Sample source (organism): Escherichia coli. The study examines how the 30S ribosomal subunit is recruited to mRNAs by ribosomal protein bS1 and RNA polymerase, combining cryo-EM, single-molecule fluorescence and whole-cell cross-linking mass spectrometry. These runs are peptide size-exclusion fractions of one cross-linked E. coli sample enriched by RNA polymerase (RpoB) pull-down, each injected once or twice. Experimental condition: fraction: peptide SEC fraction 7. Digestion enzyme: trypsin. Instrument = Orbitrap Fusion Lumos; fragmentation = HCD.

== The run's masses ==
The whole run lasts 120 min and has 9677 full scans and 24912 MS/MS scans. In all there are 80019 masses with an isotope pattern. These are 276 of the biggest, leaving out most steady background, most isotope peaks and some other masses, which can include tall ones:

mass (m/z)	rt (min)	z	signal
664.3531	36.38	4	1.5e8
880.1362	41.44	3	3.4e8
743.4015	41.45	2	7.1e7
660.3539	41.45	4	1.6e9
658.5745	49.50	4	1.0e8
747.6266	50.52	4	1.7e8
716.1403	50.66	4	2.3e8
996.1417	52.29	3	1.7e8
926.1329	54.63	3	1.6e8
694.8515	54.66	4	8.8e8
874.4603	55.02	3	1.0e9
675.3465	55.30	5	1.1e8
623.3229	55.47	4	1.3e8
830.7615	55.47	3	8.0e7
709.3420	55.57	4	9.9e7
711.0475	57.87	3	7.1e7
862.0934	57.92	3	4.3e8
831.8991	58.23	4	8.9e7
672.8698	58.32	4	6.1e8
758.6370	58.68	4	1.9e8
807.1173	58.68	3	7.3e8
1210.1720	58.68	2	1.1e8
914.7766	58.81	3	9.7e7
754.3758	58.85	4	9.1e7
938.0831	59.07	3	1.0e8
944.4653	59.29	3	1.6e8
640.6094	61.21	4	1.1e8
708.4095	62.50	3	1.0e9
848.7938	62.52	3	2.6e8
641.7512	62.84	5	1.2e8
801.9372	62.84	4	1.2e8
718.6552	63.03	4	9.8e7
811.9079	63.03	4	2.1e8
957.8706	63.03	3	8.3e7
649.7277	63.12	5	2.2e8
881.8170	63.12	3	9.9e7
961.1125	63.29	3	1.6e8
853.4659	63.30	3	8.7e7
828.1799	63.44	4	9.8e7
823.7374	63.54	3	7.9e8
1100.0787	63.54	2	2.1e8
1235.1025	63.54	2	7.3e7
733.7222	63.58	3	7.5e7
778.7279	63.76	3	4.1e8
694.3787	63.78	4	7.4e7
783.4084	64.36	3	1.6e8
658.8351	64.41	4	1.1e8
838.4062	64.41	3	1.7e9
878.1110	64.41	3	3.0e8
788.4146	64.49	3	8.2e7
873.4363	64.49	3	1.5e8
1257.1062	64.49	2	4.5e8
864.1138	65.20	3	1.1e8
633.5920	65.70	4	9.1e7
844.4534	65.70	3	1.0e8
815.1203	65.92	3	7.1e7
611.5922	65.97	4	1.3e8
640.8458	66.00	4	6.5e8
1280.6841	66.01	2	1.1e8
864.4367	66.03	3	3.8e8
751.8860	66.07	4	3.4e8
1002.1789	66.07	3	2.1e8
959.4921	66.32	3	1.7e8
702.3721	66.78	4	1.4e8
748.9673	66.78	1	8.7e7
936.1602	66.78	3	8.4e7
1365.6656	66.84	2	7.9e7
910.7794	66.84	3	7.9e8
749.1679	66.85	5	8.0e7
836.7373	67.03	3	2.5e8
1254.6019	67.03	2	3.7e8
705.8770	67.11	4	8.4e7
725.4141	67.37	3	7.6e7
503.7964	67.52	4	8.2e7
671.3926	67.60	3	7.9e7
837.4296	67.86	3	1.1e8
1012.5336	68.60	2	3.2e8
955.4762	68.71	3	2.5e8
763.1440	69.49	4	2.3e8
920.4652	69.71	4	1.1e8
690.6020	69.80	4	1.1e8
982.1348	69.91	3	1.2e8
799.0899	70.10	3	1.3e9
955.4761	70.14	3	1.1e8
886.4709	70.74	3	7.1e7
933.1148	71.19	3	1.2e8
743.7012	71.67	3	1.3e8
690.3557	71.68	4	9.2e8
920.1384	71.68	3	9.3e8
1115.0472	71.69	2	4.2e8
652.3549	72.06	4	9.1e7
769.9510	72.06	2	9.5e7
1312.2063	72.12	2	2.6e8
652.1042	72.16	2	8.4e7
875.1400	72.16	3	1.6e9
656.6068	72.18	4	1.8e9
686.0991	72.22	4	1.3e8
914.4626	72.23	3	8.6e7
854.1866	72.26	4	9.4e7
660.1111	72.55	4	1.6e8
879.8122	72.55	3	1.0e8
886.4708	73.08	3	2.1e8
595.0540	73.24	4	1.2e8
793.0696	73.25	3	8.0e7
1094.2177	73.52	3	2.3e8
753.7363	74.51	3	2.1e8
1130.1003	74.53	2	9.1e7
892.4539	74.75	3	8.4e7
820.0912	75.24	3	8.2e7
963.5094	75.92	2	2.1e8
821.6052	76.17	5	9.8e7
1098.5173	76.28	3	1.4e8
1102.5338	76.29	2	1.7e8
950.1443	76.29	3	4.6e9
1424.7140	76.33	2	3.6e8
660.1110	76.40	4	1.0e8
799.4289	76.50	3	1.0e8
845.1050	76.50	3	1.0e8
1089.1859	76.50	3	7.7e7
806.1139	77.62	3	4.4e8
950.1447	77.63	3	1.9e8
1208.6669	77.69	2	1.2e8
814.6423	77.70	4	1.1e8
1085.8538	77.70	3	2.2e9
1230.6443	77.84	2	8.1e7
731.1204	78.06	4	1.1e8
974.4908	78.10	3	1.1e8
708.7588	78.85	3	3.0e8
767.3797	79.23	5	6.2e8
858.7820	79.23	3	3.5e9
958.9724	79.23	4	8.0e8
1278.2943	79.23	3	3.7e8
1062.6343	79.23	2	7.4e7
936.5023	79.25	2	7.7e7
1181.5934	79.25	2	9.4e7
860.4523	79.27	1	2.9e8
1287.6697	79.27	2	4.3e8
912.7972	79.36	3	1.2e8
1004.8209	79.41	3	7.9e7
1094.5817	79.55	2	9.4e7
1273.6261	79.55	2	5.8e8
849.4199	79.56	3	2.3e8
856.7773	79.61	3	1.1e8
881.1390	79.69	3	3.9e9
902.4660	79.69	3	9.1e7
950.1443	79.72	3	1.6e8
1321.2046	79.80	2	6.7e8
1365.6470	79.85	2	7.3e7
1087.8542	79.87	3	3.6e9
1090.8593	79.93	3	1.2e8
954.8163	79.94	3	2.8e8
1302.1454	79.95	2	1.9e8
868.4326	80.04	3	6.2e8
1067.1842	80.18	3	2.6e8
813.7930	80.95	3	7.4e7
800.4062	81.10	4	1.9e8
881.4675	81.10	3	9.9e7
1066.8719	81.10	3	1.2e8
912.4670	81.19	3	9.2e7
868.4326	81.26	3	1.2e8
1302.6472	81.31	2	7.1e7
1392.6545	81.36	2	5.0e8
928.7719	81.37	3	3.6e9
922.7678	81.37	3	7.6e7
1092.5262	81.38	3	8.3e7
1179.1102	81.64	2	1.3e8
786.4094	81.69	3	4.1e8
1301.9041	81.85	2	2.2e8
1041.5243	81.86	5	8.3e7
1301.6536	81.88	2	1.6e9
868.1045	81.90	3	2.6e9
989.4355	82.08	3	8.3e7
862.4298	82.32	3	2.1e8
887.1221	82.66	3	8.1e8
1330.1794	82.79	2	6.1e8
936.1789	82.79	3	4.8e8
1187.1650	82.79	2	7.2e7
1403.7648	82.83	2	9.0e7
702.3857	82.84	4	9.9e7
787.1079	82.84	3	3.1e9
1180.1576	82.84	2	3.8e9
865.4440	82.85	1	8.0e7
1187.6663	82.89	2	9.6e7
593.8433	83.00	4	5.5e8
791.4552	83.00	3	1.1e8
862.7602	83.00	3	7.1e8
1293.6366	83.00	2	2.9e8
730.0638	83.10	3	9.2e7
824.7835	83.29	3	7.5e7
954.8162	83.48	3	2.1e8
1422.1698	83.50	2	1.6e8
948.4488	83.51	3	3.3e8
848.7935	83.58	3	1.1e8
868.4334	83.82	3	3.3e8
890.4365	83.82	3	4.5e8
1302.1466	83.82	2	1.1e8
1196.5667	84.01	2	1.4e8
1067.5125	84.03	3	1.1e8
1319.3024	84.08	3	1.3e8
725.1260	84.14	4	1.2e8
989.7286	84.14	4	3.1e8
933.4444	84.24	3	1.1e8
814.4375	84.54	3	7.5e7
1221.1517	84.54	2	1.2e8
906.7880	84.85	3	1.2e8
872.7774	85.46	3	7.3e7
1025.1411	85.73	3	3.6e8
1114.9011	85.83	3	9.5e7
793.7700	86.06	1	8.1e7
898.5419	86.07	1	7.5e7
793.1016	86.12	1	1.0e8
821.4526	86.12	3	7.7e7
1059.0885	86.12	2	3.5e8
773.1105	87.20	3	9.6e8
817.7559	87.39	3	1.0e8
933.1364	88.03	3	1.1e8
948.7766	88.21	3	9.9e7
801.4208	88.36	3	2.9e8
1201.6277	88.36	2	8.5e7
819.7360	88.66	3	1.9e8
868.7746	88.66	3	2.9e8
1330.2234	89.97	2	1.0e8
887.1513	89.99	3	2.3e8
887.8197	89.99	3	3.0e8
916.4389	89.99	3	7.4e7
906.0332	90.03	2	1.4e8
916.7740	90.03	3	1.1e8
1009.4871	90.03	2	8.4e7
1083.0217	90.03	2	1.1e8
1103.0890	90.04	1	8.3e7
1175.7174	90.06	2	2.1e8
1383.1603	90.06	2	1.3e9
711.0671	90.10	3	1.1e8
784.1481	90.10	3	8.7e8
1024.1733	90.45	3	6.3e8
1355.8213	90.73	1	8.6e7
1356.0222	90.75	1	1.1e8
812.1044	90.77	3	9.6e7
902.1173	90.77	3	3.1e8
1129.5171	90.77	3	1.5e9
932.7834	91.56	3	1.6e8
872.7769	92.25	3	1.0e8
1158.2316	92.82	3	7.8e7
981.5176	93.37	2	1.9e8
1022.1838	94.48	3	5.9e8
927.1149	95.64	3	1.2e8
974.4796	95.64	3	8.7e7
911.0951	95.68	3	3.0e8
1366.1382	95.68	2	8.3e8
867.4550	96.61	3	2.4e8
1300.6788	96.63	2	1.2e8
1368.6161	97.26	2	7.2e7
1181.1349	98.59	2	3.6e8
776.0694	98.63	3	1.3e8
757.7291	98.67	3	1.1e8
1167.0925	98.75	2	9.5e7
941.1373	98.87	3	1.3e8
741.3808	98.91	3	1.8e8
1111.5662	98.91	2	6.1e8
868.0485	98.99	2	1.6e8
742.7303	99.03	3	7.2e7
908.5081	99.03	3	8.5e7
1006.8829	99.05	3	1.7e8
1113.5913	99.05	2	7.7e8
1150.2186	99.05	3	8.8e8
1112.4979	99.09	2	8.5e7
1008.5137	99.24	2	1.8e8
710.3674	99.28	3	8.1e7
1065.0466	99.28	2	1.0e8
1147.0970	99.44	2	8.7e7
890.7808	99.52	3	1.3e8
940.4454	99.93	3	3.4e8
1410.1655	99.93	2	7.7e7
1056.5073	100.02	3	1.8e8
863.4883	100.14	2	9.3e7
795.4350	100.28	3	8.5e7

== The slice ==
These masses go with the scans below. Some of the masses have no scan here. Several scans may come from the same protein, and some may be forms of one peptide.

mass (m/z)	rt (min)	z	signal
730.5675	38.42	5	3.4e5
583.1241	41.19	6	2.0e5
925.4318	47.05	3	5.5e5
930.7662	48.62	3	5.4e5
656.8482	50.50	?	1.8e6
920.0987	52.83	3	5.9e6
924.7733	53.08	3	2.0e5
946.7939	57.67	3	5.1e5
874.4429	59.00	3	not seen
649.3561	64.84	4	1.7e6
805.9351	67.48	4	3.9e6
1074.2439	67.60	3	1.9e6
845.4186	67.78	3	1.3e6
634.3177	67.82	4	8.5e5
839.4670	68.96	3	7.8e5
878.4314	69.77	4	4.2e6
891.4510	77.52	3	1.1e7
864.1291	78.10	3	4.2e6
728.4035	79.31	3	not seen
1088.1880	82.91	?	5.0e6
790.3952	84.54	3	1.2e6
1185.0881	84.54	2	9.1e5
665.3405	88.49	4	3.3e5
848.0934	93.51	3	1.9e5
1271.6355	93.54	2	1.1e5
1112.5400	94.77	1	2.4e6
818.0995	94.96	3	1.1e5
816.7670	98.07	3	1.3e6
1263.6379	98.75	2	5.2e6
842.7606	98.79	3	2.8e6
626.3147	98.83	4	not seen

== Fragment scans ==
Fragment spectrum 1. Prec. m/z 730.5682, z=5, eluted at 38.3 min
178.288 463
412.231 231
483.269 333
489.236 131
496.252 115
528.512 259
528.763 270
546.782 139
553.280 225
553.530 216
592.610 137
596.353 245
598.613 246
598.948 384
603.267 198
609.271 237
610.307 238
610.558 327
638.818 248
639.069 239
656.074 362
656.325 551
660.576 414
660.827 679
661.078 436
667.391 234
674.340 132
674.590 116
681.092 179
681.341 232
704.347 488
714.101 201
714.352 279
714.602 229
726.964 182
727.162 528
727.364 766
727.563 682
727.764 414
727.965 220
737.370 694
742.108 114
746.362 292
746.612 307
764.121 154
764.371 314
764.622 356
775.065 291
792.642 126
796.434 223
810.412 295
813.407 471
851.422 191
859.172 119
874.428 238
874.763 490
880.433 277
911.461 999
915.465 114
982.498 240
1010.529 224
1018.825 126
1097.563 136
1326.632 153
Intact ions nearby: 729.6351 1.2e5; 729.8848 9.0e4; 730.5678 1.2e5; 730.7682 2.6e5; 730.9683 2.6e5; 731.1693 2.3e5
Call: RRPGMYTDTTRPNHLGQEVIDNSVDEALAGHAK
Assignment confidence: strong, 90%
Source protein: DNA topoisomerase 4 subunit B (parE, P20083)
What each peak is:
412.231 → y4
483.269 → y5
596.353 → y6
667.391 → y7
796.434 → y8
911.461 → y9
1010.529 → y10
1097.563 → y11
1326.632 → y13
489.236 → b8++
704.347 → b18+++
737.370 → b19+++
775.065 → b20+++
813.407 → b21+++
851.422 → b22+++
880.433 → b23+++
982.498 → b17-H2O++
726.964 → p-H2O^5
727.162 → p-NH3^5
727.364 → p-NH3^5 isotope
727.563 → p-NH3^5 2nd isotope
727.764 → p-NH3^5 3rd isotope

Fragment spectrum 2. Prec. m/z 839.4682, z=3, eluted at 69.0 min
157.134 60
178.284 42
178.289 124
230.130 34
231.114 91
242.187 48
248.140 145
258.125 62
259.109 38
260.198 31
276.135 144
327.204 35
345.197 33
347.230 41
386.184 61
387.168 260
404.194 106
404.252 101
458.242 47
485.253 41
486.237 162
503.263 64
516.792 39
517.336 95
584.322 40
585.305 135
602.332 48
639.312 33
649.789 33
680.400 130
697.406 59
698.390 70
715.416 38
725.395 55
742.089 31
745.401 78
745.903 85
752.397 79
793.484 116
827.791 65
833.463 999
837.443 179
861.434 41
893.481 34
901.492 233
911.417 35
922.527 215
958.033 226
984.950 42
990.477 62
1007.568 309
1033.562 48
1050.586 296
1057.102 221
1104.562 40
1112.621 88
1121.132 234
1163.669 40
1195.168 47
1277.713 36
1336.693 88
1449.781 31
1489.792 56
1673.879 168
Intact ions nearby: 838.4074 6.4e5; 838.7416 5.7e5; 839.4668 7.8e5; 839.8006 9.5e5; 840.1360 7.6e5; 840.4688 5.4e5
Call: QFQVVIKPSPDNIQELYLGSLK
Assignment confidence: very strong, 99%
Source protein: Glycine--tRNA ligase alpha subunit (glyQ, P67026)
What each peak is:
260.198 → y2
347.230 → y3
404.252 → y4
517.336 → y5
680.400 → y6
793.484 → y7
922.527 → y8
1050.586 → y9
1163.669 → y10
1277.713 → y11
1489.792 → y13
745.401 → y13++
1673.879 → y15
837.443 → y15++
901.492 → y16++
958.033 → y17++
1007.568 → y18++
1057.102 → y19++
1121.132 → y20++
276.135 → b2
404.194 → b3
503.263 → b4
602.332 → b5
715.416 → b6
242.187 → y2-H2O
1033.562 → y9-NH3
516.792 → y9-H2O++
1112.621 → y20-NH3++
258.125 → b2-H2O
259.109 → b2-NH3
386.184 → b3-H2O
387.168 → b3-NH3
485.253 → b4-H2O
486.237 → b4-NH3
584.322 → b5-H2O
585.305 → b5-NH3
697.406 → b6-H2O
698.390 → b6-NH3
1336.693 → b12-NH3
1449.781 → b13-NH3
725.395 → b13-NH3++
248.140 → a2
833.463 → p-H2O+++
327.204 → int QVV
745.903 → y13++ isotope

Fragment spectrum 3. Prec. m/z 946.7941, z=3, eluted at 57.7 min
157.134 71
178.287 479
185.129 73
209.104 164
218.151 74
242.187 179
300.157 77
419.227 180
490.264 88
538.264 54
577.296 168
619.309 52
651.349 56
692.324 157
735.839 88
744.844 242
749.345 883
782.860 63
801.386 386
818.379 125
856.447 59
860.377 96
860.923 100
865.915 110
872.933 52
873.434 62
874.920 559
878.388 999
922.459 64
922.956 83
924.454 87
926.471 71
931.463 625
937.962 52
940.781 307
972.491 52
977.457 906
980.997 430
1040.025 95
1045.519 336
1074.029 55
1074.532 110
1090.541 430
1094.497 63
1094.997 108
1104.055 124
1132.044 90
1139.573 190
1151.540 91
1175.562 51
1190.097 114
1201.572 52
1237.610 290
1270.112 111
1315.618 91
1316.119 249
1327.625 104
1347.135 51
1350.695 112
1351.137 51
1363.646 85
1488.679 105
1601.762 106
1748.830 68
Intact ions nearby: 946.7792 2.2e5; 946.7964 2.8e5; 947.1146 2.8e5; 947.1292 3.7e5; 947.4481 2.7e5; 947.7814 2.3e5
Call: LADC[Carbamidomethyl]TAQDLNRTELFLVEGDSAGGSAK
Assignment confidence: very strong, 99%
Source protein: DNA topoisomerase 4 subunit B (parE, P20083)
What each peak is:
218.151 → y2
419.227 → y5
490.264 → y6
577.296 → y7
692.324 → y8
749.345 → y9
878.388 → y10
977.457 → y11
1090.541 → y12
1237.610 → y13
619.309 → y13++
1350.695 → y14
1040.025 → y20++
1104.055 → y21++
1139.573 → y22++
1190.097 → y23++
1270.112 → y24++
1327.625 → y25++
185.129 → b2
300.157 → b3
1488.679 → b13
744.844 → b13++
1601.762 → b14
801.386 → b14++
1748.830 → b15
874.920 → b15++
931.463 → b16++
980.997 → b17++
1045.519 → b18++
1074.029 → b19++
860.377 → y10-H2O
735.839 → b13-H2O++
865.915 → b15-H2O++
922.459 → b16-H2O++
922.956 → b16-NH3++
972.491 → b17-NH3++
1201.572 → b22-H2O++
157.134 → a2
1074.532 → b19++ isotope

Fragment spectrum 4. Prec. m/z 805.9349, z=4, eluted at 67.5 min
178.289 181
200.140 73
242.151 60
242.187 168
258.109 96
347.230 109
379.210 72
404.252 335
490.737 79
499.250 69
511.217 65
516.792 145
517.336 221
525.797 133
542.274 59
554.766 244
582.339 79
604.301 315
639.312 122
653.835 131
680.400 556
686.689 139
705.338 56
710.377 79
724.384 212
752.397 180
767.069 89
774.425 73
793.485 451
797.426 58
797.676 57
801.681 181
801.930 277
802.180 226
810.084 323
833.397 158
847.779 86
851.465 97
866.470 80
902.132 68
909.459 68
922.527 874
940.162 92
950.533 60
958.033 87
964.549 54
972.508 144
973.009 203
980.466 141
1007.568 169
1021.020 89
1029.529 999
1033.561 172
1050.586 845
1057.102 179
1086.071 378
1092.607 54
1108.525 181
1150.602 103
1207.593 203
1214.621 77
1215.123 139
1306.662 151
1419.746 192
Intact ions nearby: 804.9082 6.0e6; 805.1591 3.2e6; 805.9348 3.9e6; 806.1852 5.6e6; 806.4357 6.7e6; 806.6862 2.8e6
Compared with scan 2, the neutral mass is about 704.33 Da heavier. The peaks in common include scan 2's y5, y6, y7, y8, y9, y17++, y18++ and y19++. Shifted by that mass: that scan's b2 to 980.466 (b7 here), b3 to 1108.525 (b8 here), b4 to 1207.593 (b9 here), b5 to 1306.662 (b10 here), b6 to 1419.746 (b11 here).
Call: LQHYYQFQVVIKPSPDNIQELYLGSLK
Assignment confidence: very strong, 99%
Source protein: Glycine--tRNA ligase alpha subunit (glyQ, P67026)
What each peak is:
347.230 → y3
404.252 → y4
517.336 → y5
680.400 → y6
793.485 → y7
922.527 → y8
1050.586 → y9
525.797 → y9++
582.339 → y10++
958.033 → y17++
1007.568 → y18++
1057.102 → y19++
242.151 → b2
379.210 → b3
542.274 → b4
705.338 → b5
833.397 → b6
980.466 → b7
490.737 → b7++
1108.525 → b8
554.766 → b8++
1207.593 → b9
604.301 → b9++
1306.662 → b10
653.835 → b10++
1419.746 → b11
710.377 → b11++
774.425 → b12++
866.470 → b14++
972.508 → b16++
1029.529 → b17++
686.689 → b17+++
1086.071 → b18++
724.384 → b18+++
767.069 → b19+++
1214.621 → b20++
810.084 → b20+++
847.779 → b21+++
902.132 → b22+++
242.187 → y2-H2O
1033.561 → y9-NH3
516.792 → y9-H2O++
1021.020 → b17-NH3++
801.681 → p-NH3++++
258.109 → int QE
511.217 → int PSPDN
801.930 → p-NH3++++ isotope
802.180 → p-NH3++++ 2nd isotope
973.009 → b16++ isotope
1215.123 → b20++ isotope

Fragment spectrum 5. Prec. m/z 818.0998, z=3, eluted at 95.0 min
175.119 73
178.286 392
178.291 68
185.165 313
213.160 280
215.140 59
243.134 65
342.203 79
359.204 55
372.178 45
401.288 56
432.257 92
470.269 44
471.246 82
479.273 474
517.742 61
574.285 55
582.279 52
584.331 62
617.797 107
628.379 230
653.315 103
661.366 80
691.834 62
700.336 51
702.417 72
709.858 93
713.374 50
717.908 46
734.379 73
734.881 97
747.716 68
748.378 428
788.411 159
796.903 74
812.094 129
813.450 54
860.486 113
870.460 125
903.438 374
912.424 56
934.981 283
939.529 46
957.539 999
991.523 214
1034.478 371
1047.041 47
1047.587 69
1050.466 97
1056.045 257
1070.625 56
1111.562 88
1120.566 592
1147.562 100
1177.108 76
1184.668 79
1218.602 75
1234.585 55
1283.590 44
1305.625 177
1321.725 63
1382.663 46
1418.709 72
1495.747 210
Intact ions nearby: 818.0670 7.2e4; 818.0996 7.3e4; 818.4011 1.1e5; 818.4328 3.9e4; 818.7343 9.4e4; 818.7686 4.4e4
Call: VLEELEDW[Trp->Kynurenin]LHNLPGTSVDILR
Assignment confidence: strong, 85%
Other possibilities: something else (very weak, 15%)
Source protein: Protein YeeZ (yeeZ, P0AD13)
What each peak is:
175.119 → y1
401.288 → y3
702.417 → y6
860.486 → y8
957.539 → y9
479.273 → y9++
1070.625 → y10
1184.668 → y11
1321.725 → y12
661.366 → y12++
717.908 → y13++
870.460 → y15++
934.981 → y16++
991.523 → y17++
1056.045 → y18++
1120.566 → y19++
1177.108 → y20++
213.160 → b2
342.203 → b3
471.246 → b4
584.331 → b5
713.374 → b6
1382.663 → b11
691.834 → b11++
1495.747 → b12
748.378 → b12++
796.903 → b13++
939.529 → y9-H2O
470.269 → y9-H2O++
1047.041 → y18-H2O++
1111.562 → y19-H2O++
185.165 → a2
812.094 → p-H2O+++
215.140 → int LE-CO
243.134 → int LE
372.178 → int LEE

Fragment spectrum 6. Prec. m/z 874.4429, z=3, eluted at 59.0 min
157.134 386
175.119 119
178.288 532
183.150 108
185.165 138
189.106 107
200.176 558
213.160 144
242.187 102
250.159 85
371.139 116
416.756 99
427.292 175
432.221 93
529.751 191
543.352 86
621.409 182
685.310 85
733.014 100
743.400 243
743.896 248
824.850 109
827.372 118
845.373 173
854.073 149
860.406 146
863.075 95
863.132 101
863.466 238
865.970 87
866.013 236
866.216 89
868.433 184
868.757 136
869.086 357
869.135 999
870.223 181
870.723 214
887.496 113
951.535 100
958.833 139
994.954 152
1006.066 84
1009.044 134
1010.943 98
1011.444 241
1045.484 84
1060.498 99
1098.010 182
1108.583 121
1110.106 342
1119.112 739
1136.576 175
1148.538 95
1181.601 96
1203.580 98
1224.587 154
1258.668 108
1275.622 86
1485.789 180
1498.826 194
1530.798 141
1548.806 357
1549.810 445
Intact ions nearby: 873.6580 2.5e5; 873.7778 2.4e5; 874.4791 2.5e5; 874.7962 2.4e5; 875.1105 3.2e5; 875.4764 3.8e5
Call: none found

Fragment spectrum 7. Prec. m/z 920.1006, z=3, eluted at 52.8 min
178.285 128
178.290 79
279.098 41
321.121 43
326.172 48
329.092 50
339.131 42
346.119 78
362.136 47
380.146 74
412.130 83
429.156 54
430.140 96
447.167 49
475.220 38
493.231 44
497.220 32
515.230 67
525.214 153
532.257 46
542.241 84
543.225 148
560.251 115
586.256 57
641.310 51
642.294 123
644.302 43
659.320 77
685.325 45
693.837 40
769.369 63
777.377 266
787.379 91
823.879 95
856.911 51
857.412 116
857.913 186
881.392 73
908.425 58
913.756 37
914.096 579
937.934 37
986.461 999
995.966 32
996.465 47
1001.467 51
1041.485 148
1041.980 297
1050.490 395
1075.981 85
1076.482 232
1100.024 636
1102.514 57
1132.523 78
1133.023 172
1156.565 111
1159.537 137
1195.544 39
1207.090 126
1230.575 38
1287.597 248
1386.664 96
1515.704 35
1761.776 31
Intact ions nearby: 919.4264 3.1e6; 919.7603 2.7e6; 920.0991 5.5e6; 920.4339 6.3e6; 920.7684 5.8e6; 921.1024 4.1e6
Call: QGC[Carbamidomethyl]TIVQPLDMEVGAGTSHPMTC[Carbamidomethyl]LR
Assignment confidence: very strong, 99%
Source protein: Glycine--tRNA ligase alpha subunit (glyQ, P67026)
What each peak is:
777.377 → y6
1001.467 → y8
1102.514 → y9
1159.537 → y10
1230.575 → y11
1287.597 → y12
644.302 → y12++
1386.664 → y13
693.837 → y13++
1515.704 → y14
823.879 → y15++
1761.776 → y16
881.392 → y16++
937.934 → y17++
986.461 → y18++
1050.490 → y19++
1100.024 → y20++
1156.565 → y21++
1207.090 → y22++
346.119 → b3
447.167 → b4
560.251 → b5
659.320 → b6
787.379 → b7
532.257 → y4-NH3
685.325 → y13-NH3++
1041.485 → y19-H2O++
1041.980 → y19-NH3++
329.092 → b3-NH3
429.156 → b4-H2O
430.140 → b4-NH3
542.241 → b5-H2O
543.225 → b5-NH3
641.310 → b6-H2O
642.294 → b6-NH3
769.369 → b7-H2O
914.096 → p-H2O+++
326.172 → int PLD
586.256 → int PLDME

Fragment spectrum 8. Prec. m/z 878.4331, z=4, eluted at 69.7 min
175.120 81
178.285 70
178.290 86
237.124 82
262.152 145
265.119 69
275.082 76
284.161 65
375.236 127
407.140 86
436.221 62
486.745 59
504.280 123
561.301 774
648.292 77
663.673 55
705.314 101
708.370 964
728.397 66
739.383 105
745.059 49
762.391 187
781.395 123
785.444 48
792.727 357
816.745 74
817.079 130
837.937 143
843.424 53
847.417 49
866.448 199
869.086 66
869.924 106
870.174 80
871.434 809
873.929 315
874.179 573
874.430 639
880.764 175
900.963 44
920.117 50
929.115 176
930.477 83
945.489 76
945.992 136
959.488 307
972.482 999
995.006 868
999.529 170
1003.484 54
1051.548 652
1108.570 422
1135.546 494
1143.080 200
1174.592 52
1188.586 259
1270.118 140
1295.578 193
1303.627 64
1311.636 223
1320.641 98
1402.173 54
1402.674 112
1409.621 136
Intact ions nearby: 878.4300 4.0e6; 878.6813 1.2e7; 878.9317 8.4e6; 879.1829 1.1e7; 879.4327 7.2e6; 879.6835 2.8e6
Call: STIFVQSHVPEHAQLGWALNC[Carbamidomethyl]YTYFGELSR
Assignment confidence: very strong, 99%
Source protein: Tryptophan--tRNA ligase (trpS, P00954)
What each peak is:
175.120 → y1
262.152 → y2
375.236 → y3
504.280 → y4
561.301 → y5
708.370 → y6
871.434 → y7
436.221 → y7++
972.482 → y8
486.745 → y8++
1135.546 → y9
1295.578 → y10
648.292 → y10++
1409.621 → y11
705.314 → y11++
999.529 → b9
781.395 → b14++
837.937 → b15++
866.448 → b16++
959.488 → b17++
995.006 → b18++
663.673 → b18+++
1051.548 → b19++
1108.570 → b20++
739.383 → b20+++
1188.586 → b21++
792.727 → b21+++
1270.118 → b22++
1320.641 → b23++
880.764 → b23+++
1402.173 → b24++
284.161 → b3-H2O
1311.636 → b23-H2O++
873.929 → p-H2O++++
874.179 → p-NH3++++
237.124 → int YT-CO
265.119 → int YT
275.082 → int NC[Carbamidomethyl]
874.430 → p-NH3++++ isotope
1402.674 → b24++ isotope

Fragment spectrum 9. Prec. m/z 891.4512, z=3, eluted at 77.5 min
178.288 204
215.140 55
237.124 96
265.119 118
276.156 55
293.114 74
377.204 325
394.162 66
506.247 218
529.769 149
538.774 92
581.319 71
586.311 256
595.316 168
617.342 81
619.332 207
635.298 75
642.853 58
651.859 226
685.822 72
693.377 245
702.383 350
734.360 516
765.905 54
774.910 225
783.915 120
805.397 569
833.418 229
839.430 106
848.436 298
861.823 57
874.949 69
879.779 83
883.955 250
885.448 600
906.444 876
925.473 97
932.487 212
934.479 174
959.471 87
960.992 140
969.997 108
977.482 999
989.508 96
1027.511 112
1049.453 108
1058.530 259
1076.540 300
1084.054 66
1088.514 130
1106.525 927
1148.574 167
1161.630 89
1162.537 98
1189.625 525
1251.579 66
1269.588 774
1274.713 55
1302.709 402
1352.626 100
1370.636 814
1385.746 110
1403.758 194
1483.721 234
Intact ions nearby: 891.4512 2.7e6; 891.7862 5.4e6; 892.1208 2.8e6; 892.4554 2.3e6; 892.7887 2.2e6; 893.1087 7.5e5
Call: FRELASEVGSLLTYEATADLETEK
Assignment confidence: very strong, 99%
Source protein: Uracil phosphoribosyltransferase (upp, P0A8F2)
What each peak is:
276.156 → y2
377.204 → y3
506.247 → y4
619.332 → y5
734.360 → y6
805.397 → y7
906.444 → y8
977.482 → y9
1106.525 → y10
1269.588 → y11
635.298 → y11++
1370.636 → y12
685.822 → y12++
1483.721 → y13
617.342 → b5
833.418 → b7
932.487 → b8
989.508 → b9
1076.540 → b10
538.774 → b10++
1189.625 → b11
595.316 → b11++
1302.709 → b12
651.859 → b12++
1403.758 → b13
702.383 → b13++
783.915 → b14++
848.436 → b15++
883.955 → b16++
934.479 → b17++
969.997 → b18++
1027.511 → b19++
1084.054 → b20++
1148.574 → b21++
959.471 → y9-H2O
1088.514 → y10-H2O
1251.579 → y11-H2O
1352.626 → y12-H2O
1058.530 → b10-H2O
529.769 → b10-H2O++
586.311 → b11-H2O++
642.853 → b12-H2O++
1385.746 → b13-H2O
693.377 → b13-H2O++
774.910 → b14-H2O++
839.430 → b15-H2O++
874.949 → b16-H2O++
925.473 → b17-H2O++
960.992 → b18-H2O++
1161.630 → a11
1274.713 → a12
885.448 → p-H2O+++
215.140 → int LT
237.124 → int TY-CO
265.119 → int TY
293.114 → int YE
394.162 → int TYE

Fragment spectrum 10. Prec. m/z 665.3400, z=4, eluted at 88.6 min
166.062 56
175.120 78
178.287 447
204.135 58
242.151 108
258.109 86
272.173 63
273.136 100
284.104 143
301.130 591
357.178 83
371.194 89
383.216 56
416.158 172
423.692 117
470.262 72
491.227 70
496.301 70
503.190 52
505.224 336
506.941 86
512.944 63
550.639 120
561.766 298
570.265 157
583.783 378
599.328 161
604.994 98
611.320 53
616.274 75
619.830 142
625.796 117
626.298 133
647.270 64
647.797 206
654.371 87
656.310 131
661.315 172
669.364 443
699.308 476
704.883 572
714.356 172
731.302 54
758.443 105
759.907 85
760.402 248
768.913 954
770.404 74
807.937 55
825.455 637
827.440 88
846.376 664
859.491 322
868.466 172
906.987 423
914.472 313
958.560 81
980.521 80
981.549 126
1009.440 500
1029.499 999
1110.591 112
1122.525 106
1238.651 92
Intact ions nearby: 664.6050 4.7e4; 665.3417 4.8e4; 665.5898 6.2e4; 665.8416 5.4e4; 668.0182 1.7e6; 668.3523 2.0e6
Call: RSGPGDEFYLQAVQELVDSALAHR
Assignment confidence: very strong, 99%
Source protein: Protein YeeZ (yeeZ, P0AD13)
What each peak is:
175.120 → y1
383.216 → y3
496.301 → y4
654.371 → y6
868.466 → y8
981.549 → y9
1110.591 → y10
1238.651 → y11
619.830 → y11++
669.364 → y12++
704.883 → y13++
470.262 → y13+++
768.913 → y14++
512.944 → y14+++
825.455 → y15++
550.639 → y15+++
906.987 → y16++
604.994 → y16+++
980.521 → y17++
570.265 → b6
699.308 → b7
846.376 → b8
423.692 → b8++
1009.440 → b9
505.224 → b9++
1122.525 → b10
561.766 → b10++
625.796 → b11++
661.315 → b12++
611.320 → y11-NH3++
759.907 → y14-H2O++
760.402 → y14-NH3++
242.151 → int LQ
258.109 → int QE
357.178 → int VQE
371.194 → int QEL
626.298 → b11++ isotope

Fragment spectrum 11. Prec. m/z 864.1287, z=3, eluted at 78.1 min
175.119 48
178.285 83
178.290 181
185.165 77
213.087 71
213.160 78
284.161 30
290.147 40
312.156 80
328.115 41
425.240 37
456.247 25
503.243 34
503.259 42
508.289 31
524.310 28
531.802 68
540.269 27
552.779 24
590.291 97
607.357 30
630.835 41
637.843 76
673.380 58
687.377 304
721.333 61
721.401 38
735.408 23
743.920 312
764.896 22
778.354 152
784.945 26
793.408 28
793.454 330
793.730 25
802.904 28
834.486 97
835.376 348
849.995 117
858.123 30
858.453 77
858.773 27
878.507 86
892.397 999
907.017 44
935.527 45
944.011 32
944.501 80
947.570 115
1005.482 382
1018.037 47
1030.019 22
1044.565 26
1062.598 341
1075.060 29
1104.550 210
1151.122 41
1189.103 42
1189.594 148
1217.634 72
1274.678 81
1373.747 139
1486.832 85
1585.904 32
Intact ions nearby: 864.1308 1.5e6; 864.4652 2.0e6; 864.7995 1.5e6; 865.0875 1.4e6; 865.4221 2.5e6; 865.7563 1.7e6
Call: SLAHVVNILDPDVIVLGGGMSNVDR
Assignment confidence: very strong, 99%
Source protein: Fructokinase (mak, P23917)
What each peak is:
175.119 → y1
290.147 → y2
503.259 → y4
590.291 → y5
721.333 → y6
778.354 → y7
835.376 → y8
892.397 → y9
1005.482 → y10
503.243 → y10++
1104.550 → y11
552.779 → y11++
1217.634 → y12
764.896 → y15++
508.289 → b5
607.357 → b6
721.401 → b7
834.486 → b8
947.570 → b9
1062.598 → b10
531.802 → b10++
1274.678 → b12
637.843 → b12++
1373.747 → b13
687.377 → b13++
1486.832 → b14
743.920 → b14++
1585.904 → b15
793.454 → b15++
849.995 → b16++
878.507 → b17++
907.017 → b18++
935.527 → b19++
1044.565 → b21++
1151.122 → b23++
735.408 → b14-NH3++
784.945 → b15-NH3++
858.123 → p-H2O+++
858.453 → p-NH3+++
185.165 → int VI-CO
213.087 → int DP
213.160 → int VI
312.156 → int PDV
328.115 → int DPD
425.240 → int PDVI
456.247 → int NILD
524.310 → int PDVIV

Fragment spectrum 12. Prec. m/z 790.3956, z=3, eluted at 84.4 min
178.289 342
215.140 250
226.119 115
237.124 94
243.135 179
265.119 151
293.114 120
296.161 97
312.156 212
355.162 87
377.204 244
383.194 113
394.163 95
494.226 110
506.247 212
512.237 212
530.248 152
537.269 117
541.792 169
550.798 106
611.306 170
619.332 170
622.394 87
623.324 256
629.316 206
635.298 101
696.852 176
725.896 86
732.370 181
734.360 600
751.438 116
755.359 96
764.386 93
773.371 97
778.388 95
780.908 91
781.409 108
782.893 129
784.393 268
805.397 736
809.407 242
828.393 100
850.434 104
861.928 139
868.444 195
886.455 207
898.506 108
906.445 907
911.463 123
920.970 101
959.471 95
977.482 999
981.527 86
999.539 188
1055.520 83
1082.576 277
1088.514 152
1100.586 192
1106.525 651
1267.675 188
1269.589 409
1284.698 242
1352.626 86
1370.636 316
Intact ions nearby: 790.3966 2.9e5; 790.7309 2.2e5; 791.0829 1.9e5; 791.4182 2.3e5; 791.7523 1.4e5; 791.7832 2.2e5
Compared with scan 9, the neutral mass is about 303.17 Da lighter. Shared peaks include that scan's y6, y7, y8, y9, y10, y11, y11++ and y12. Shifted by that mass: scan 9's b7 to 530.248 (b5 here), b8 to 629.316 (b6 here), b10 to 773.371 (b8 here), b11 to 886.455 (b9 here), b12 to 999.539 (b10 here).
Call: ELASEVGSLLTYEATADLETEK
Assignment confidence: very strong, 99%
Source protein: Uracil phosphoribosyltransferase (upp, P0A8F2)
What each peak is:
377.204 → y3
506.247 → y4
619.332 → y5
734.360 → y6
805.397 → y7
906.445 → y8
977.482 → y9
1106.525 → y10
1269.589 → y11
635.298 → y11++
1370.636 → y12
243.135 → b2
530.248 → b5
629.316 → b6
773.371 → b8
886.455 → b9
999.539 → b10
1100.586 → b11
959.471 → y9-H2O
1088.514 → y10-H2O
1352.626 → y12-H2O
861.928 → y16-H2O++
911.463 → y17-H2O++
1055.520 → y20-NH3++
296.161 → b3-H2O
383.194 → b4-H2O
512.237 → b5-H2O
611.306 → b6-H2O
755.359 → b8-H2O
868.444 → b9-H2O
981.527 → b10-H2O
1082.576 → b11-H2O
215.140 → a2
784.393 → p-H2O+++
237.124 → int TY-CO
265.119 → int TY
293.114 → int YE
394.163 → int TYE

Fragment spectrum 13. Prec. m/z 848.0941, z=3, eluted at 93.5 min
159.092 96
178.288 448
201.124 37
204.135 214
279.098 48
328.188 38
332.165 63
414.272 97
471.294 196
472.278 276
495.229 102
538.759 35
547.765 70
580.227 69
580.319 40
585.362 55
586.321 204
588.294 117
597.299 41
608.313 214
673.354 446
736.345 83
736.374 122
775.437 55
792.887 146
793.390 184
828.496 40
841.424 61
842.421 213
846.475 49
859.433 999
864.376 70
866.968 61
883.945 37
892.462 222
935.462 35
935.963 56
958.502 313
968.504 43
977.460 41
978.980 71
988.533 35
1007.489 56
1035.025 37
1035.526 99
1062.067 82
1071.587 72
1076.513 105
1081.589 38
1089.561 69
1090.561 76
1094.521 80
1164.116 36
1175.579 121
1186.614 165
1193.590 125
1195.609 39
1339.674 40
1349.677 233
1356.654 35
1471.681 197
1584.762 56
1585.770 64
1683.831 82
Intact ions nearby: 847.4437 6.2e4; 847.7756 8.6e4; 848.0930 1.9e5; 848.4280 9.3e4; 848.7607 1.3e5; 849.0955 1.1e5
Call: LAM[Oxidation]YIQGVDSVYDLVWSDGPLGK
Assignment confidence: very strong, 99%
Source protein: Glycine--tRNA ligase alpha subunit (glyQ, P67026)
What each peak is:
204.135 → y2
414.272 → y4
471.294 → y5
586.321 → y6
673.354 → y7
859.433 → y8
958.502 → y9
1071.587 → y10
1186.614 → y11
1349.677 → y12
332.165 → b3
495.229 → b4
608.313 → b5
736.374 → b6
793.390 → b7
892.462 → b8
1007.489 → b9
1094.521 → b10
1193.590 → b11
1356.654 → b12
1471.681 → b13
1584.762 → b14
1683.831 → b15
841.424 → y8-H2O
1076.513 → b10-H2O
1175.579 → b11-H2O
580.319 → a5
842.421 → p-NH3+++
279.098 → int YD
328.188 → int DLV
159.092 → Imm-W
1585.770 → b14 isotope

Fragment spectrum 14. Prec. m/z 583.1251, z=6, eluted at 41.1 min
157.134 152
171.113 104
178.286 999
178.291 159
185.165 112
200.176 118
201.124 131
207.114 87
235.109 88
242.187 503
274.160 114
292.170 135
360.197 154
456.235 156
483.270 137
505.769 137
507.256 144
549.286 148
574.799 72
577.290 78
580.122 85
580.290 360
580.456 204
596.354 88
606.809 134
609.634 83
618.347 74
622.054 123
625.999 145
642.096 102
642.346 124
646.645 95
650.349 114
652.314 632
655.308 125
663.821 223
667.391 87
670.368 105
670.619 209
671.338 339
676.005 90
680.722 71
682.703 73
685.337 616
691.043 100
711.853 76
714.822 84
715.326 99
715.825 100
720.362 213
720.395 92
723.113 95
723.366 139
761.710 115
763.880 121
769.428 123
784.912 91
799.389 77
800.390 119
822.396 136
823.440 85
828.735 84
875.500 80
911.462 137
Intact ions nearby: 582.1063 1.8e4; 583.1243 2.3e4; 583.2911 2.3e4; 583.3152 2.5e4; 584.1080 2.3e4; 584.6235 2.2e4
Call: RPGMYTDTTRPNHLGQEVIDNSVDEALAGHAK with an M+1 precursor
Assignment confidence: strong, 85%
Other possibilities: something else (very weak, 15%)
Source protein: DNA topoisomerase 4 subunit B (parE, P20083)
What each peak is:
483.270 → y5
596.354 → y6
667.391 → y7
911.462 → y9
456.235 → y9++
505.769 → y10++
549.286 → y11++
663.821 → y13++
720.362 → y14++
652.314 → b17+++
685.337 → b18+++
799.389 → b21+++
201.124 → y2-NH3
655.308 → y13-NH3++
711.853 → y14-NH3++
580.122 → p-NH3^6
580.290 → p-NH3^6 isotope
580.456 → p-NH3^6 2nd isotope

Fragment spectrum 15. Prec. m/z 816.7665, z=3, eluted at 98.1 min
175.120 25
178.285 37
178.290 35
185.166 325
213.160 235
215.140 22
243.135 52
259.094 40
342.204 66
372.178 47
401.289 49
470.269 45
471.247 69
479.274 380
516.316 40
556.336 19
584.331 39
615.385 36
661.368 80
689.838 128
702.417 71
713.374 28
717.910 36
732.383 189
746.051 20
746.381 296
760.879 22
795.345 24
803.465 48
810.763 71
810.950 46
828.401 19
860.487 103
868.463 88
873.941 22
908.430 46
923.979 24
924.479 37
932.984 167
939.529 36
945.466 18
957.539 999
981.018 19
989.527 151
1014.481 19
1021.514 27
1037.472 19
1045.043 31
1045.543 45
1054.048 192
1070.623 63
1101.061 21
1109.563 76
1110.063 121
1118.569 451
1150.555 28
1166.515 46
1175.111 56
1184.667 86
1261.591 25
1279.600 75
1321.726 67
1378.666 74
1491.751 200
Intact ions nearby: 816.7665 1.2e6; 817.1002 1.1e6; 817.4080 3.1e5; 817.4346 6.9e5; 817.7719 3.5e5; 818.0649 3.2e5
Against scan 5, this peptide measures about 4.00 Da lighter. Recurring here: that scan's y8, y9, y9++, y10, y11, y12, y12++ and y13++. Moved by the same mass, divided by the ion's charge: that scan's b11 to 1378.666, b11++ to 689.838, b12 to 1491.751, b12++ to 746.381, y15++ to 868.463.
Call: VLEELEDWLHNLPGTSVDILR
Assignment confidence: very strong, 99%
Source protein: Protein YeeZ (yeeZ, P0AD13)
What each peak is:
175.120 → y1
401.289 → y3
516.316 → y4
615.385 → y5
702.417 → y6
803.465 → y7
860.487 → y8
957.539 → y9
479.274 → y9++
1070.623 → y10
1184.667 → y11
1321.726 → y12
661.368 → y12++
717.910 → y13++
810.950 → y14++
868.463 → y15++
932.984 → y16++
989.527 → y17++
1054.048 → y18++
1118.569 → y19++
746.051 → y19+++
1175.111 → y20++
213.160 → b2
342.204 → b3
471.247 → b4
584.331 → b5
713.374 → b6
828.401 → b7
1014.481 → b8
1378.666 → b11
689.838 → b11++
1491.751 → b12
746.381 → b12++
873.941 → b15++
939.529 → y9-H2O
470.269 → y9-H2O++
923.979 → y16-H2O++
924.479 → y16-NH3++
981.018 → y17-NH3++
1045.043 → y18-H2O++
1045.543 → y18-NH3++
1110.063 → y19-NH3++
1109.563 → b9-H2O
185.166 → a2
556.336 → a5
810.763 → p-H2O+++
215.140 → int LE-CO
243.135 → int LE
259.094 → int EE
372.178 → int LEE

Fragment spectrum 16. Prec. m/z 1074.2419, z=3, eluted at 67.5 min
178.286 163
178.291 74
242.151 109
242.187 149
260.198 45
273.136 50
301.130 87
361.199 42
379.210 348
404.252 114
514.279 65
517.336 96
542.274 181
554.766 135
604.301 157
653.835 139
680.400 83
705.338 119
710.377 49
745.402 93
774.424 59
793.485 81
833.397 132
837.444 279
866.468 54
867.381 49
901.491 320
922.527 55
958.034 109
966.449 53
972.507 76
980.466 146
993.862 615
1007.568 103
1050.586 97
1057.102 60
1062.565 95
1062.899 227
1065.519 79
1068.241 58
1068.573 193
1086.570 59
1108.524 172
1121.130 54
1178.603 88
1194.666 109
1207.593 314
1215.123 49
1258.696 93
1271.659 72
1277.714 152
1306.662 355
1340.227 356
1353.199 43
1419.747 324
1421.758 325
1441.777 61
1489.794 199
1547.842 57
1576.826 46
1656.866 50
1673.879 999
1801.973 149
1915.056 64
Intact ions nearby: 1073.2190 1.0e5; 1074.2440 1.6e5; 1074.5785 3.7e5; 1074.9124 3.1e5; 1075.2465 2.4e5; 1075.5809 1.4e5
Same neutral mass as scan 4, in a different charge state and at about the same time. The peaks in common include scan 4's y5, y6, y7, y8, y9, y17++, y18++ and y19++.
Call: LQHYYQFQVVIKPSPDNIQELYLGSLK
Assignment confidence: very strong, 99%
Source protein: Glycine--tRNA ligase alpha subunit (glyQ, P67026)
What each peak is:
260.198 → y2
404.252 → y4
517.336 → y5
680.400 → y6
793.485 → y7
922.527 → y8
1050.586 → y9
1277.714 → y11
1489.794 → y13
745.402 → y13++
1576.826 → y14
1673.879 → y15
837.444 → y15++
1801.973 → y16
901.491 → y16++
1915.056 → y17
958.034 → y17++
1007.568 → y18++
1057.102 → y19++
1121.130 → y20++
1194.666 → y21++
1258.696 → y22++
1340.227 → y23++
1421.758 → y24++
993.862 → y25+++
242.151 → b2
379.210 → b3
542.274 → b4
705.338 → b5
833.397 → b6
980.466 → b7
1108.524 → b8
554.766 → b8++
1207.593 → b9
604.301 → b9++
1306.662 → b10
653.835 → b10++
1419.747 → b11
710.377 → b11++
1547.842 → b12
774.424 → b12++
866.468 → b14++
972.507 → b16++
242.187 → y2-H2O
1656.866 → y15-NH3
361.199 → b3-H2O
514.279 → a4
1068.241 → p-H2O+++
1068.573 → p-NH3+++
273.136 → int HY-CO
301.130 → int HY

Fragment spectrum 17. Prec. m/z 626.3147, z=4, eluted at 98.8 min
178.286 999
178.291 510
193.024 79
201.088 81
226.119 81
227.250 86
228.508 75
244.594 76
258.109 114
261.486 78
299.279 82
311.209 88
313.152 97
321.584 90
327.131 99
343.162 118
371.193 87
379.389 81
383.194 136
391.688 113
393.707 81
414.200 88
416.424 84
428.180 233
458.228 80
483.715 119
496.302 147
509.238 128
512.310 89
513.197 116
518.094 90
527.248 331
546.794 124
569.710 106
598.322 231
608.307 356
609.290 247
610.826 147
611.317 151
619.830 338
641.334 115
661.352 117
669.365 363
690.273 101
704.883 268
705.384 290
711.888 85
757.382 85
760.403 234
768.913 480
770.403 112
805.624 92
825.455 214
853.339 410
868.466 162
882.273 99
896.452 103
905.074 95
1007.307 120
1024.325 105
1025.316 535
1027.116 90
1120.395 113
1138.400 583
Against scan 10, the neutral mass is about 156.10 Da lighter. The peaks in common include that scan's y4, y8, y11++, y12++, y13++, y14++ and y15++. Shifted by that mass: scan 10's b8 to 690.273 (b7 here), b9 to 853.339 (b8 here).
Call: SGPGDEFYLQAVQELVDSALAHR
Assignment confidence: strong, 90%
Source protein: Protein YeeZ (yeeZ, P0AD13)
What each peak is:
496.302 → y4
868.466 → y8
619.830 → y11++
669.365 → y12++
704.883 → y13++
768.913 → y14++
825.455 → y15++
690.273 → b7
853.339 → b8
546.794 → y10-H2O++
610.826 → y11-H2O++
611.317 → y11-NH3++
760.403 → y14-NH3++
327.131 → int GPGD
371.193 → int QEL
705.384 → y13++ isotope

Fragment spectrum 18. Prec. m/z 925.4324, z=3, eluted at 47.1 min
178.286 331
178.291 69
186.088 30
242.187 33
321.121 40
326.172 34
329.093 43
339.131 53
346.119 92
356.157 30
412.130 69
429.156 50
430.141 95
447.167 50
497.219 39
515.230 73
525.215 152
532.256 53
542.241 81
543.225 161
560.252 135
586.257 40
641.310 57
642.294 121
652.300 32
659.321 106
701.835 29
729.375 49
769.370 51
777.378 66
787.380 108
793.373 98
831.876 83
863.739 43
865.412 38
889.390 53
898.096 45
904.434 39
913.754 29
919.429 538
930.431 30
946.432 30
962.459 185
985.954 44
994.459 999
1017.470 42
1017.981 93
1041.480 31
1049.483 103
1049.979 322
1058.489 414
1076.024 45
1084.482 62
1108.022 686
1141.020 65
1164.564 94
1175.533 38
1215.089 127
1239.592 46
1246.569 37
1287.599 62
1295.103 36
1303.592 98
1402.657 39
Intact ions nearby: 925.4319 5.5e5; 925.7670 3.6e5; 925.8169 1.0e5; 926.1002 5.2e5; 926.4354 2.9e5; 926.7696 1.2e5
Relative to scan 7, this peptide measures about 16.00 Da heavier. The peaks in common include scan 7's b3, b4, b5, b6 and b7. Shifted by that mass: scan 7's y6 to 793.373, y8 to 1017.470, y10 to 1175.533, y11 to 1246.569, y12 to 1303.592.
Call: QGC[Carbamidomethyl]TIVQPLDMEVGAGTSHPM[Oxidation]TC[Carbamidomethyl]LR
Assignment confidence: very strong, 99%
Source protein: Glycine--tRNA ligase alpha subunit (glyQ, P67026)
What each peak is:
793.373 → y6
930.431 → y7
1017.470 → y8
1175.533 → y10
1246.569 → y11
1303.592 → y12
652.300 → y12++
1402.657 → y13
701.835 → y13++
831.876 → y15++
889.390 → y16++
994.459 → y18++
1058.489 → y19++
1108.022 → y20++
1164.564 → y21++
1215.089 → y22++
1295.103 → y23++
863.739 → y23+++
186.088 → b2
346.119 → b3
447.167 → b4
560.252 → b5
659.321 → b6
787.380 → b7
532.256 → y4-NH3
729.375 → y6-CH4SO
1239.592 → y12-CH4SO
962.459 → y18-CH4SO++
985.954 → y18-NH3++
1049.483 → y19-H2O++
1049.979 → y19-NH3++
1076.024 → y20-CH4SO++
329.093 → b3-NH3
429.156 → b4-H2O
430.141 → b4-NH3
542.241 → b5-H2O
543.225 → b5-NH3
641.310 → b6-H2O
642.294 → b6-NH3
769.370 → b7-H2O
919.429 → p-H2O+++
326.172 → int PLD
586.257 → int PLDME

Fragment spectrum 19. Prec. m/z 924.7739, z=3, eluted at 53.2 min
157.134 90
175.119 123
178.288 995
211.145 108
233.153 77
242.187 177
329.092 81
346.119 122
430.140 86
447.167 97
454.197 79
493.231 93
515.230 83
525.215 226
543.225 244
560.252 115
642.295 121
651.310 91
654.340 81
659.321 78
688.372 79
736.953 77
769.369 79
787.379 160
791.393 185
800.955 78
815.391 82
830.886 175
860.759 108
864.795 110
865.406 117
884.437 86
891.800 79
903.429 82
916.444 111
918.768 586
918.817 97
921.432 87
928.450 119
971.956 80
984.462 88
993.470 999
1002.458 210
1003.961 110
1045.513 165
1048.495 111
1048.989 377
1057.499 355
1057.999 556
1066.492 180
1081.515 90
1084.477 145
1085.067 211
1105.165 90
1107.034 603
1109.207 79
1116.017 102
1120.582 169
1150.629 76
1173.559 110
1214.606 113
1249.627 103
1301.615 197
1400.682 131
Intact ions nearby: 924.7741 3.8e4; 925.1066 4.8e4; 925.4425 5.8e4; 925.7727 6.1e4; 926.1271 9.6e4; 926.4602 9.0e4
Compared with scan 7, this peptide measures about 14.02 Da heavier. Recurring here: scan 7's b3, b4, b5, b6 and b7. Shifted by that mass, divided by the ion's charge: scan 7's y6 to 791.393, y10 to 1173.559, y12 to 1301.615, y12++ to 651.310, y13 to 1400.682.
Call: QGC[Carbamidomethyl]TIVQPLDMEVGAGTSHPMTC[Propionamide]LR
Assignment confidence: moderate, 70%
Other possibilities: something else (very weak, 30%)
Source protein: Glycine--tRNA ligase alpha subunit (glyQ, P67026), if the peptide is right
What each peak is:
175.119 → y1
791.393 → y6
928.450 → y7
1173.559 → y10
1301.615 → y12
651.310 → y12++
1400.682 → y13
830.886 → y15++
993.470 → y18++
1057.499 → y19++
1107.034 → y20++
346.119 → b3
447.167 → b4
560.252 → b5
659.321 → b6
787.379 → b7
884.437 → b8
984.462 → y18-H2O++
1048.495 → y19-H2O++
1048.989 → y19-NH3++
329.092 → b3-NH3
430.140 → b4-NH3
543.225 → b5-NH3
642.295 → b6-NH3
769.369 → b7-H2O
918.768 → p-H2O+++
211.145 → int PL
1057.999 → y19++ isotope

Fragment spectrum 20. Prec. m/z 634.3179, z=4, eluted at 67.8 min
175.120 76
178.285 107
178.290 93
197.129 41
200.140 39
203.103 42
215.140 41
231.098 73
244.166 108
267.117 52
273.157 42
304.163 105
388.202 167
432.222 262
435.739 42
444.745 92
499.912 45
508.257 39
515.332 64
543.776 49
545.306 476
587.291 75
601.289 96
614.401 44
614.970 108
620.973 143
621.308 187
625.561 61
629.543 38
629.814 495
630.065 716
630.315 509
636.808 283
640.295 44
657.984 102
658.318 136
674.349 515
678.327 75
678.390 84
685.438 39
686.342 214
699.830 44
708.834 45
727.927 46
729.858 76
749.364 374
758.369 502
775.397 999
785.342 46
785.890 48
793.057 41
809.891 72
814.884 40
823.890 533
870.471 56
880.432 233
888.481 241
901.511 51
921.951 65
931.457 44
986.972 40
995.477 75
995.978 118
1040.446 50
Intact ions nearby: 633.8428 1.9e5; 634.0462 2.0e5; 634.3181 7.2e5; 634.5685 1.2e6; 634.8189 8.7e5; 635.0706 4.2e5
Call: MYGHLKGEVADAVSGMLTELQER
Assignment confidence: very strong, 99%
Source protein: Tryptophan--tRNA ligase (trpS, P00954)
What each peak is:
175.120 → y1
304.163 → y2
432.222 → y3
545.306 → y4
273.157 → y4++
674.349 → y5
775.397 → y6
388.202 → y6++
888.481 → y7
444.745 → y7++
508.257 → b9++
543.776 → b10++
601.289 → b11++
636.808 → b12++
686.342 → b13++
729.858 → b14++
758.369 → b15++
823.890 → b16++
880.432 → b17++
587.291 → b17+++
620.973 → b18+++
995.477 → b19++
870.471 → y7-H2O
435.739 → y7-H2O++
749.364 → b15-H2O++
814.884 → b16-H2O++
921.951 → b18-H2O++
986.972 → b19-NH3++
267.117 → a2
629.814 → p-H2O++++
630.065 → p-NH3++++
197.129 → int LT-H2O
203.103 → int TE-CO
215.140 → int LT
231.098 → int TE
621.308 → b18+++ isotope
630.315 → p-NH3++++ isotope
995.978 → b19++ isotope

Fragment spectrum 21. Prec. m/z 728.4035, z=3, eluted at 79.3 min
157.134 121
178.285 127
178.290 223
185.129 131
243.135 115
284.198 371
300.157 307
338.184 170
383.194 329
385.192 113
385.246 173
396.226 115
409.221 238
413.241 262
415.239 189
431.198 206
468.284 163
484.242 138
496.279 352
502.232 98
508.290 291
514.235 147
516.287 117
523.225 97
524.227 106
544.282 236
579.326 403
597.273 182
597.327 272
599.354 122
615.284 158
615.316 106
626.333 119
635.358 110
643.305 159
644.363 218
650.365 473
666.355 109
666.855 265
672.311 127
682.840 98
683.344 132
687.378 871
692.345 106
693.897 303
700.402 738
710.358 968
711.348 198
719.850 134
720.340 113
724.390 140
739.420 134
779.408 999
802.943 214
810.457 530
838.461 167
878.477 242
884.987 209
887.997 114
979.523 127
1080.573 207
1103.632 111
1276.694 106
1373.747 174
Call: AIVMPNLAPPVTTVEAAVAYR
Assignment confidence: very strong, 99%
Source protein: Dihydroorotase (pyrC, P05020)
What each peak is:
338.184 → y2
409.221 → y3
508.290 → y4
579.326 → y5
650.365 → y6
779.408 → y7
878.477 → y8
979.523 → y9
1080.573 → y10
1276.694 → y12
1373.747 → y13
687.378 → y13++
884.987 → y17++
185.129 → b2
284.198 → b3
415.239 → b4
626.333 → b6
739.420 → b7
810.457 → b8
1103.632 → b11
157.134 → a2
300.157 → int VEA
396.226 → int PNLA
496.279 → int PPVTT

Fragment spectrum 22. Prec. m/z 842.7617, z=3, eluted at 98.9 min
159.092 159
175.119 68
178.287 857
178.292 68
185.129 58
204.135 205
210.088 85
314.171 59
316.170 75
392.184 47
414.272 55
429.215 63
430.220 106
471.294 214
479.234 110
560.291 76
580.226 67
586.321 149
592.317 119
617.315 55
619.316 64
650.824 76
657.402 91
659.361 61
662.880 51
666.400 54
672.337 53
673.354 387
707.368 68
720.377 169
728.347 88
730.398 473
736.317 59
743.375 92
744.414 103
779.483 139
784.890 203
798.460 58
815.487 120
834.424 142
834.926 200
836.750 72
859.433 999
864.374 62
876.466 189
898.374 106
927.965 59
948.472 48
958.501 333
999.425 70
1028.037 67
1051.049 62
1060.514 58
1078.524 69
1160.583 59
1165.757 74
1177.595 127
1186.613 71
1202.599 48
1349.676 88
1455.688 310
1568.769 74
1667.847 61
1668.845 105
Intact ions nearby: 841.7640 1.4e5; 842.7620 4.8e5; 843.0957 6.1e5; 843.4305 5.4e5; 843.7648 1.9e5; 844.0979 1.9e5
Compared with scan 13, the neutral mass is about 16.00 Da lighter. The peaks in common include that scan's y4, y5, y6, y7, y8, y9, y11 and y12. Shifted by that mass: scan 13's b3 to 316.170, b4 to 479.234, b5 to 592.317, b6 to 720.377, b8 to 876.466.
Call: LAMYIQGVDSVYDLVWSDGPLGK
Assignment confidence: very strong, 99%
Source protein: Glycine--tRNA ligase alpha subunit (glyQ, P67026)
What each peak is:
204.135 → y2
414.272 → y4
471.294 → y5
586.321 → y6
673.354 → y7
859.433 → y8
430.220 → y8++
958.501 → y9
1186.613 → y11
1349.676 → y12
185.129 → b2
316.170 → b3
479.234 → b4
592.317 → b5
720.377 → b6
876.466 → b8
1078.524 → b10
1177.595 → b11
1455.688 → b13
1568.769 → b14
1667.847 → b15
1060.514 → b10-H2O
836.750 → p-H2O+++
392.184 → int YDL
159.092 → Imm-W
1668.845 → b15 isotope

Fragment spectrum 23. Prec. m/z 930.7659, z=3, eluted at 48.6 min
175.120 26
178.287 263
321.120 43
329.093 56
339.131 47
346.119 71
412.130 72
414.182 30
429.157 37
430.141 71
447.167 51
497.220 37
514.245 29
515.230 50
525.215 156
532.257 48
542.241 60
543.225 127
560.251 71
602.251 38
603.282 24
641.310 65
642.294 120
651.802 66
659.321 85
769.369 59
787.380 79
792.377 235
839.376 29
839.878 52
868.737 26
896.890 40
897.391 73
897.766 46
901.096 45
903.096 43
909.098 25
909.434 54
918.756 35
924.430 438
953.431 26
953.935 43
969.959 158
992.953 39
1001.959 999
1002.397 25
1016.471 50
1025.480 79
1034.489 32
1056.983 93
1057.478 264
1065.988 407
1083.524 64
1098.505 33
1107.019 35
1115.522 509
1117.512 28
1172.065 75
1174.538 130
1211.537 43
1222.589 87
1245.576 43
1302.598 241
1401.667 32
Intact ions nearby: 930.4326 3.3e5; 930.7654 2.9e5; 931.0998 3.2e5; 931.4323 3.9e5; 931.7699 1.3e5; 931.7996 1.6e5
Compared with scan 18, this peptide measures about 16.00 Da heavier. Recurring here: scan 18's b3, b4, b5, b6 and b7. Shifted by that mass, divided by the ion's charge: that scan's y15++ to 839.878, y16++ to 897.391.
Call: QGC[Carbamidomethyl]TIVQPLDM[Oxidation]EVGAGTSHPM[Oxidation]TC[Carbamidomethyl]LR
Assignment confidence: strong, 90%
Source protein: Glycine--tRNA ligase alpha subunit (glyQ, P67026)
What each peak is:
175.120 → y1
839.878 → y15++
897.391 → y16++
953.935 → y17++
346.119 → b3
447.167 → b4
560.251 → b5
659.321 → b6
787.380 → b7
532.257 → y4-NH3
1057.478 → y19-H2O++
1107.019 → y20-H2O++
329.093 → b3-NH3
429.157 → b4-H2O
430.141 → b4-NH3
542.241 → b5-H2O
543.225 → b5-NH3
641.310 → b6-H2O
642.294 → b6-NH3
769.369 → b7-H2O
909.434 → p-CH4SO+++
602.251 → int PLDM[Oxidation]E

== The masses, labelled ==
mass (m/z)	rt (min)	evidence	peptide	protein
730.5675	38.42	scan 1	RRPGMYTDTTRPNHLGQEVIDNSVDEALAGHAK	parE
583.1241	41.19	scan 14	RPGMYTDTTRPNHLGQEVIDNSVDEALAGHAK with an M+1 precursor	parE
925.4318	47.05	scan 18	QGC[Carbamidomethyl]TIVQPLDMEVGAGTSHPM[Oxidation]TC[Carbamidomethyl]LR	glyQ
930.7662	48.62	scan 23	QGC[Carbamidomethyl]TIVQPLDM[Oxidation]EVGAGTSHPM[Oxidation]TC[Carbamidomethyl]LR	glyQ
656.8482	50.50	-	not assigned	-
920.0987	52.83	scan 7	QGC[Carbamidomethyl]TIVQPLDMEVGAGTSHPMTC[Carbamidomethyl]LR	glyQ
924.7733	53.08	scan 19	QGC[Carbamidomethyl]TIVQPLDMEVGAGTSHPMTC[Propionamide]LR (uncertain)	glyQ, if the peptide is right
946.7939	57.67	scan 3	LADC[Carbamidomethyl]TAQDLNRTELFLVEGDSAGGSAK	parE
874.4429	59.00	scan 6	not assigned	-
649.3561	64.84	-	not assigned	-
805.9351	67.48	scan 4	LQHYYQFQVVIKPSPDNIQELYLGSLK	glyQ
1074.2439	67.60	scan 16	LQHYYQFQVVIKPSPDNIQELYLGSLK	glyQ
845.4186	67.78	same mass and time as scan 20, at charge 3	MYGHLKGEVADAVSGMLTELQER	trpS
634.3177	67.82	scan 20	MYGHLKGEVADAVSGMLTELQER	trpS
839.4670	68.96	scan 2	QFQVVIKPSPDNIQELYLGSLK	glyQ
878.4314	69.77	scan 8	STIFVQSHVPEHAQLGWALNC[Carbamidomethyl]YTYFGELSR	trpS
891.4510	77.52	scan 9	FRELASEVGSLLTYEATADLETEK	upp
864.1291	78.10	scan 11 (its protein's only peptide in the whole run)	SLAHVVNILDPDVIVLGGGMSNVDR	mak (rests on one peptide)
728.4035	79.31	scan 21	AIVMPNLAPPVTTVEAAVAYR	pyrC
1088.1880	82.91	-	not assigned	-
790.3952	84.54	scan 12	ELASEVGSLLTYEATADLETEK	upp
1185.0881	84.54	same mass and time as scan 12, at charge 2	ELASEVGSLLTYEATADLETEK	upp
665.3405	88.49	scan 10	RSGPGDEFYLQAVQELVDSALAHR	yeeZ
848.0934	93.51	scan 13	LAM[Oxidation]YIQGVDSVYDLVWSDGPLGK	glyQ
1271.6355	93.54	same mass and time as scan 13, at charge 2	LAM[Oxidation]YIQGVDSVYDLVWSDGPLGK	glyQ
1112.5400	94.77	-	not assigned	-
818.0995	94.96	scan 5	VLEELEDW[Trp->Kynurenin]LHNLPGTSVDILR	yeeZ
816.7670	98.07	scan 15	VLEELEDWLHNLPGTSVDILR	yeeZ
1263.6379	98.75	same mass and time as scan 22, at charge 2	LAMYIQGVDSVYDLVWSDGPLGK	glyQ
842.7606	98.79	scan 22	LAMYIQGVDSVYDLVWSDGPLGK	glyQ
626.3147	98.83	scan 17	SGPGDEFYLQAVQELVDSALAHR	yeeZ

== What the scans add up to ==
- Scans 1, 3 and 14: 3 peptides of DNA topoisomerase 4 subunit B (parE, P20083). These scans cover residues 21-53 and 401-427 of its 630 residues.
- Scans 2, 4, 7, 13, 16, 18, 22 and 23: 4 peptides of Glycine--tRNA ligase alpha subunit (glyQ, P67026). These scans cover residues 23-47, 77-103 and 170-192 of its 303 residues. Scan 19 may belong here too.
- Scans 5, 10, 15 and 17: 3 peptides of Protein YeeZ (yeeZ, P0AD13). These scans cover residues 80-103 and 138-158 of its 274 residues.
- Scans 8 and 20: 2 peptides of Tryptophan--tRNA ligase (trpS, P00954). These scans cover residues 77-106 and 269-291 of its 334 residues.
- Scans 9 and 12: 2 peptides of Uracil phosphoribosyltransferase (upp, P0A8F2). These scans cover residues 28-51 of its 208 residues.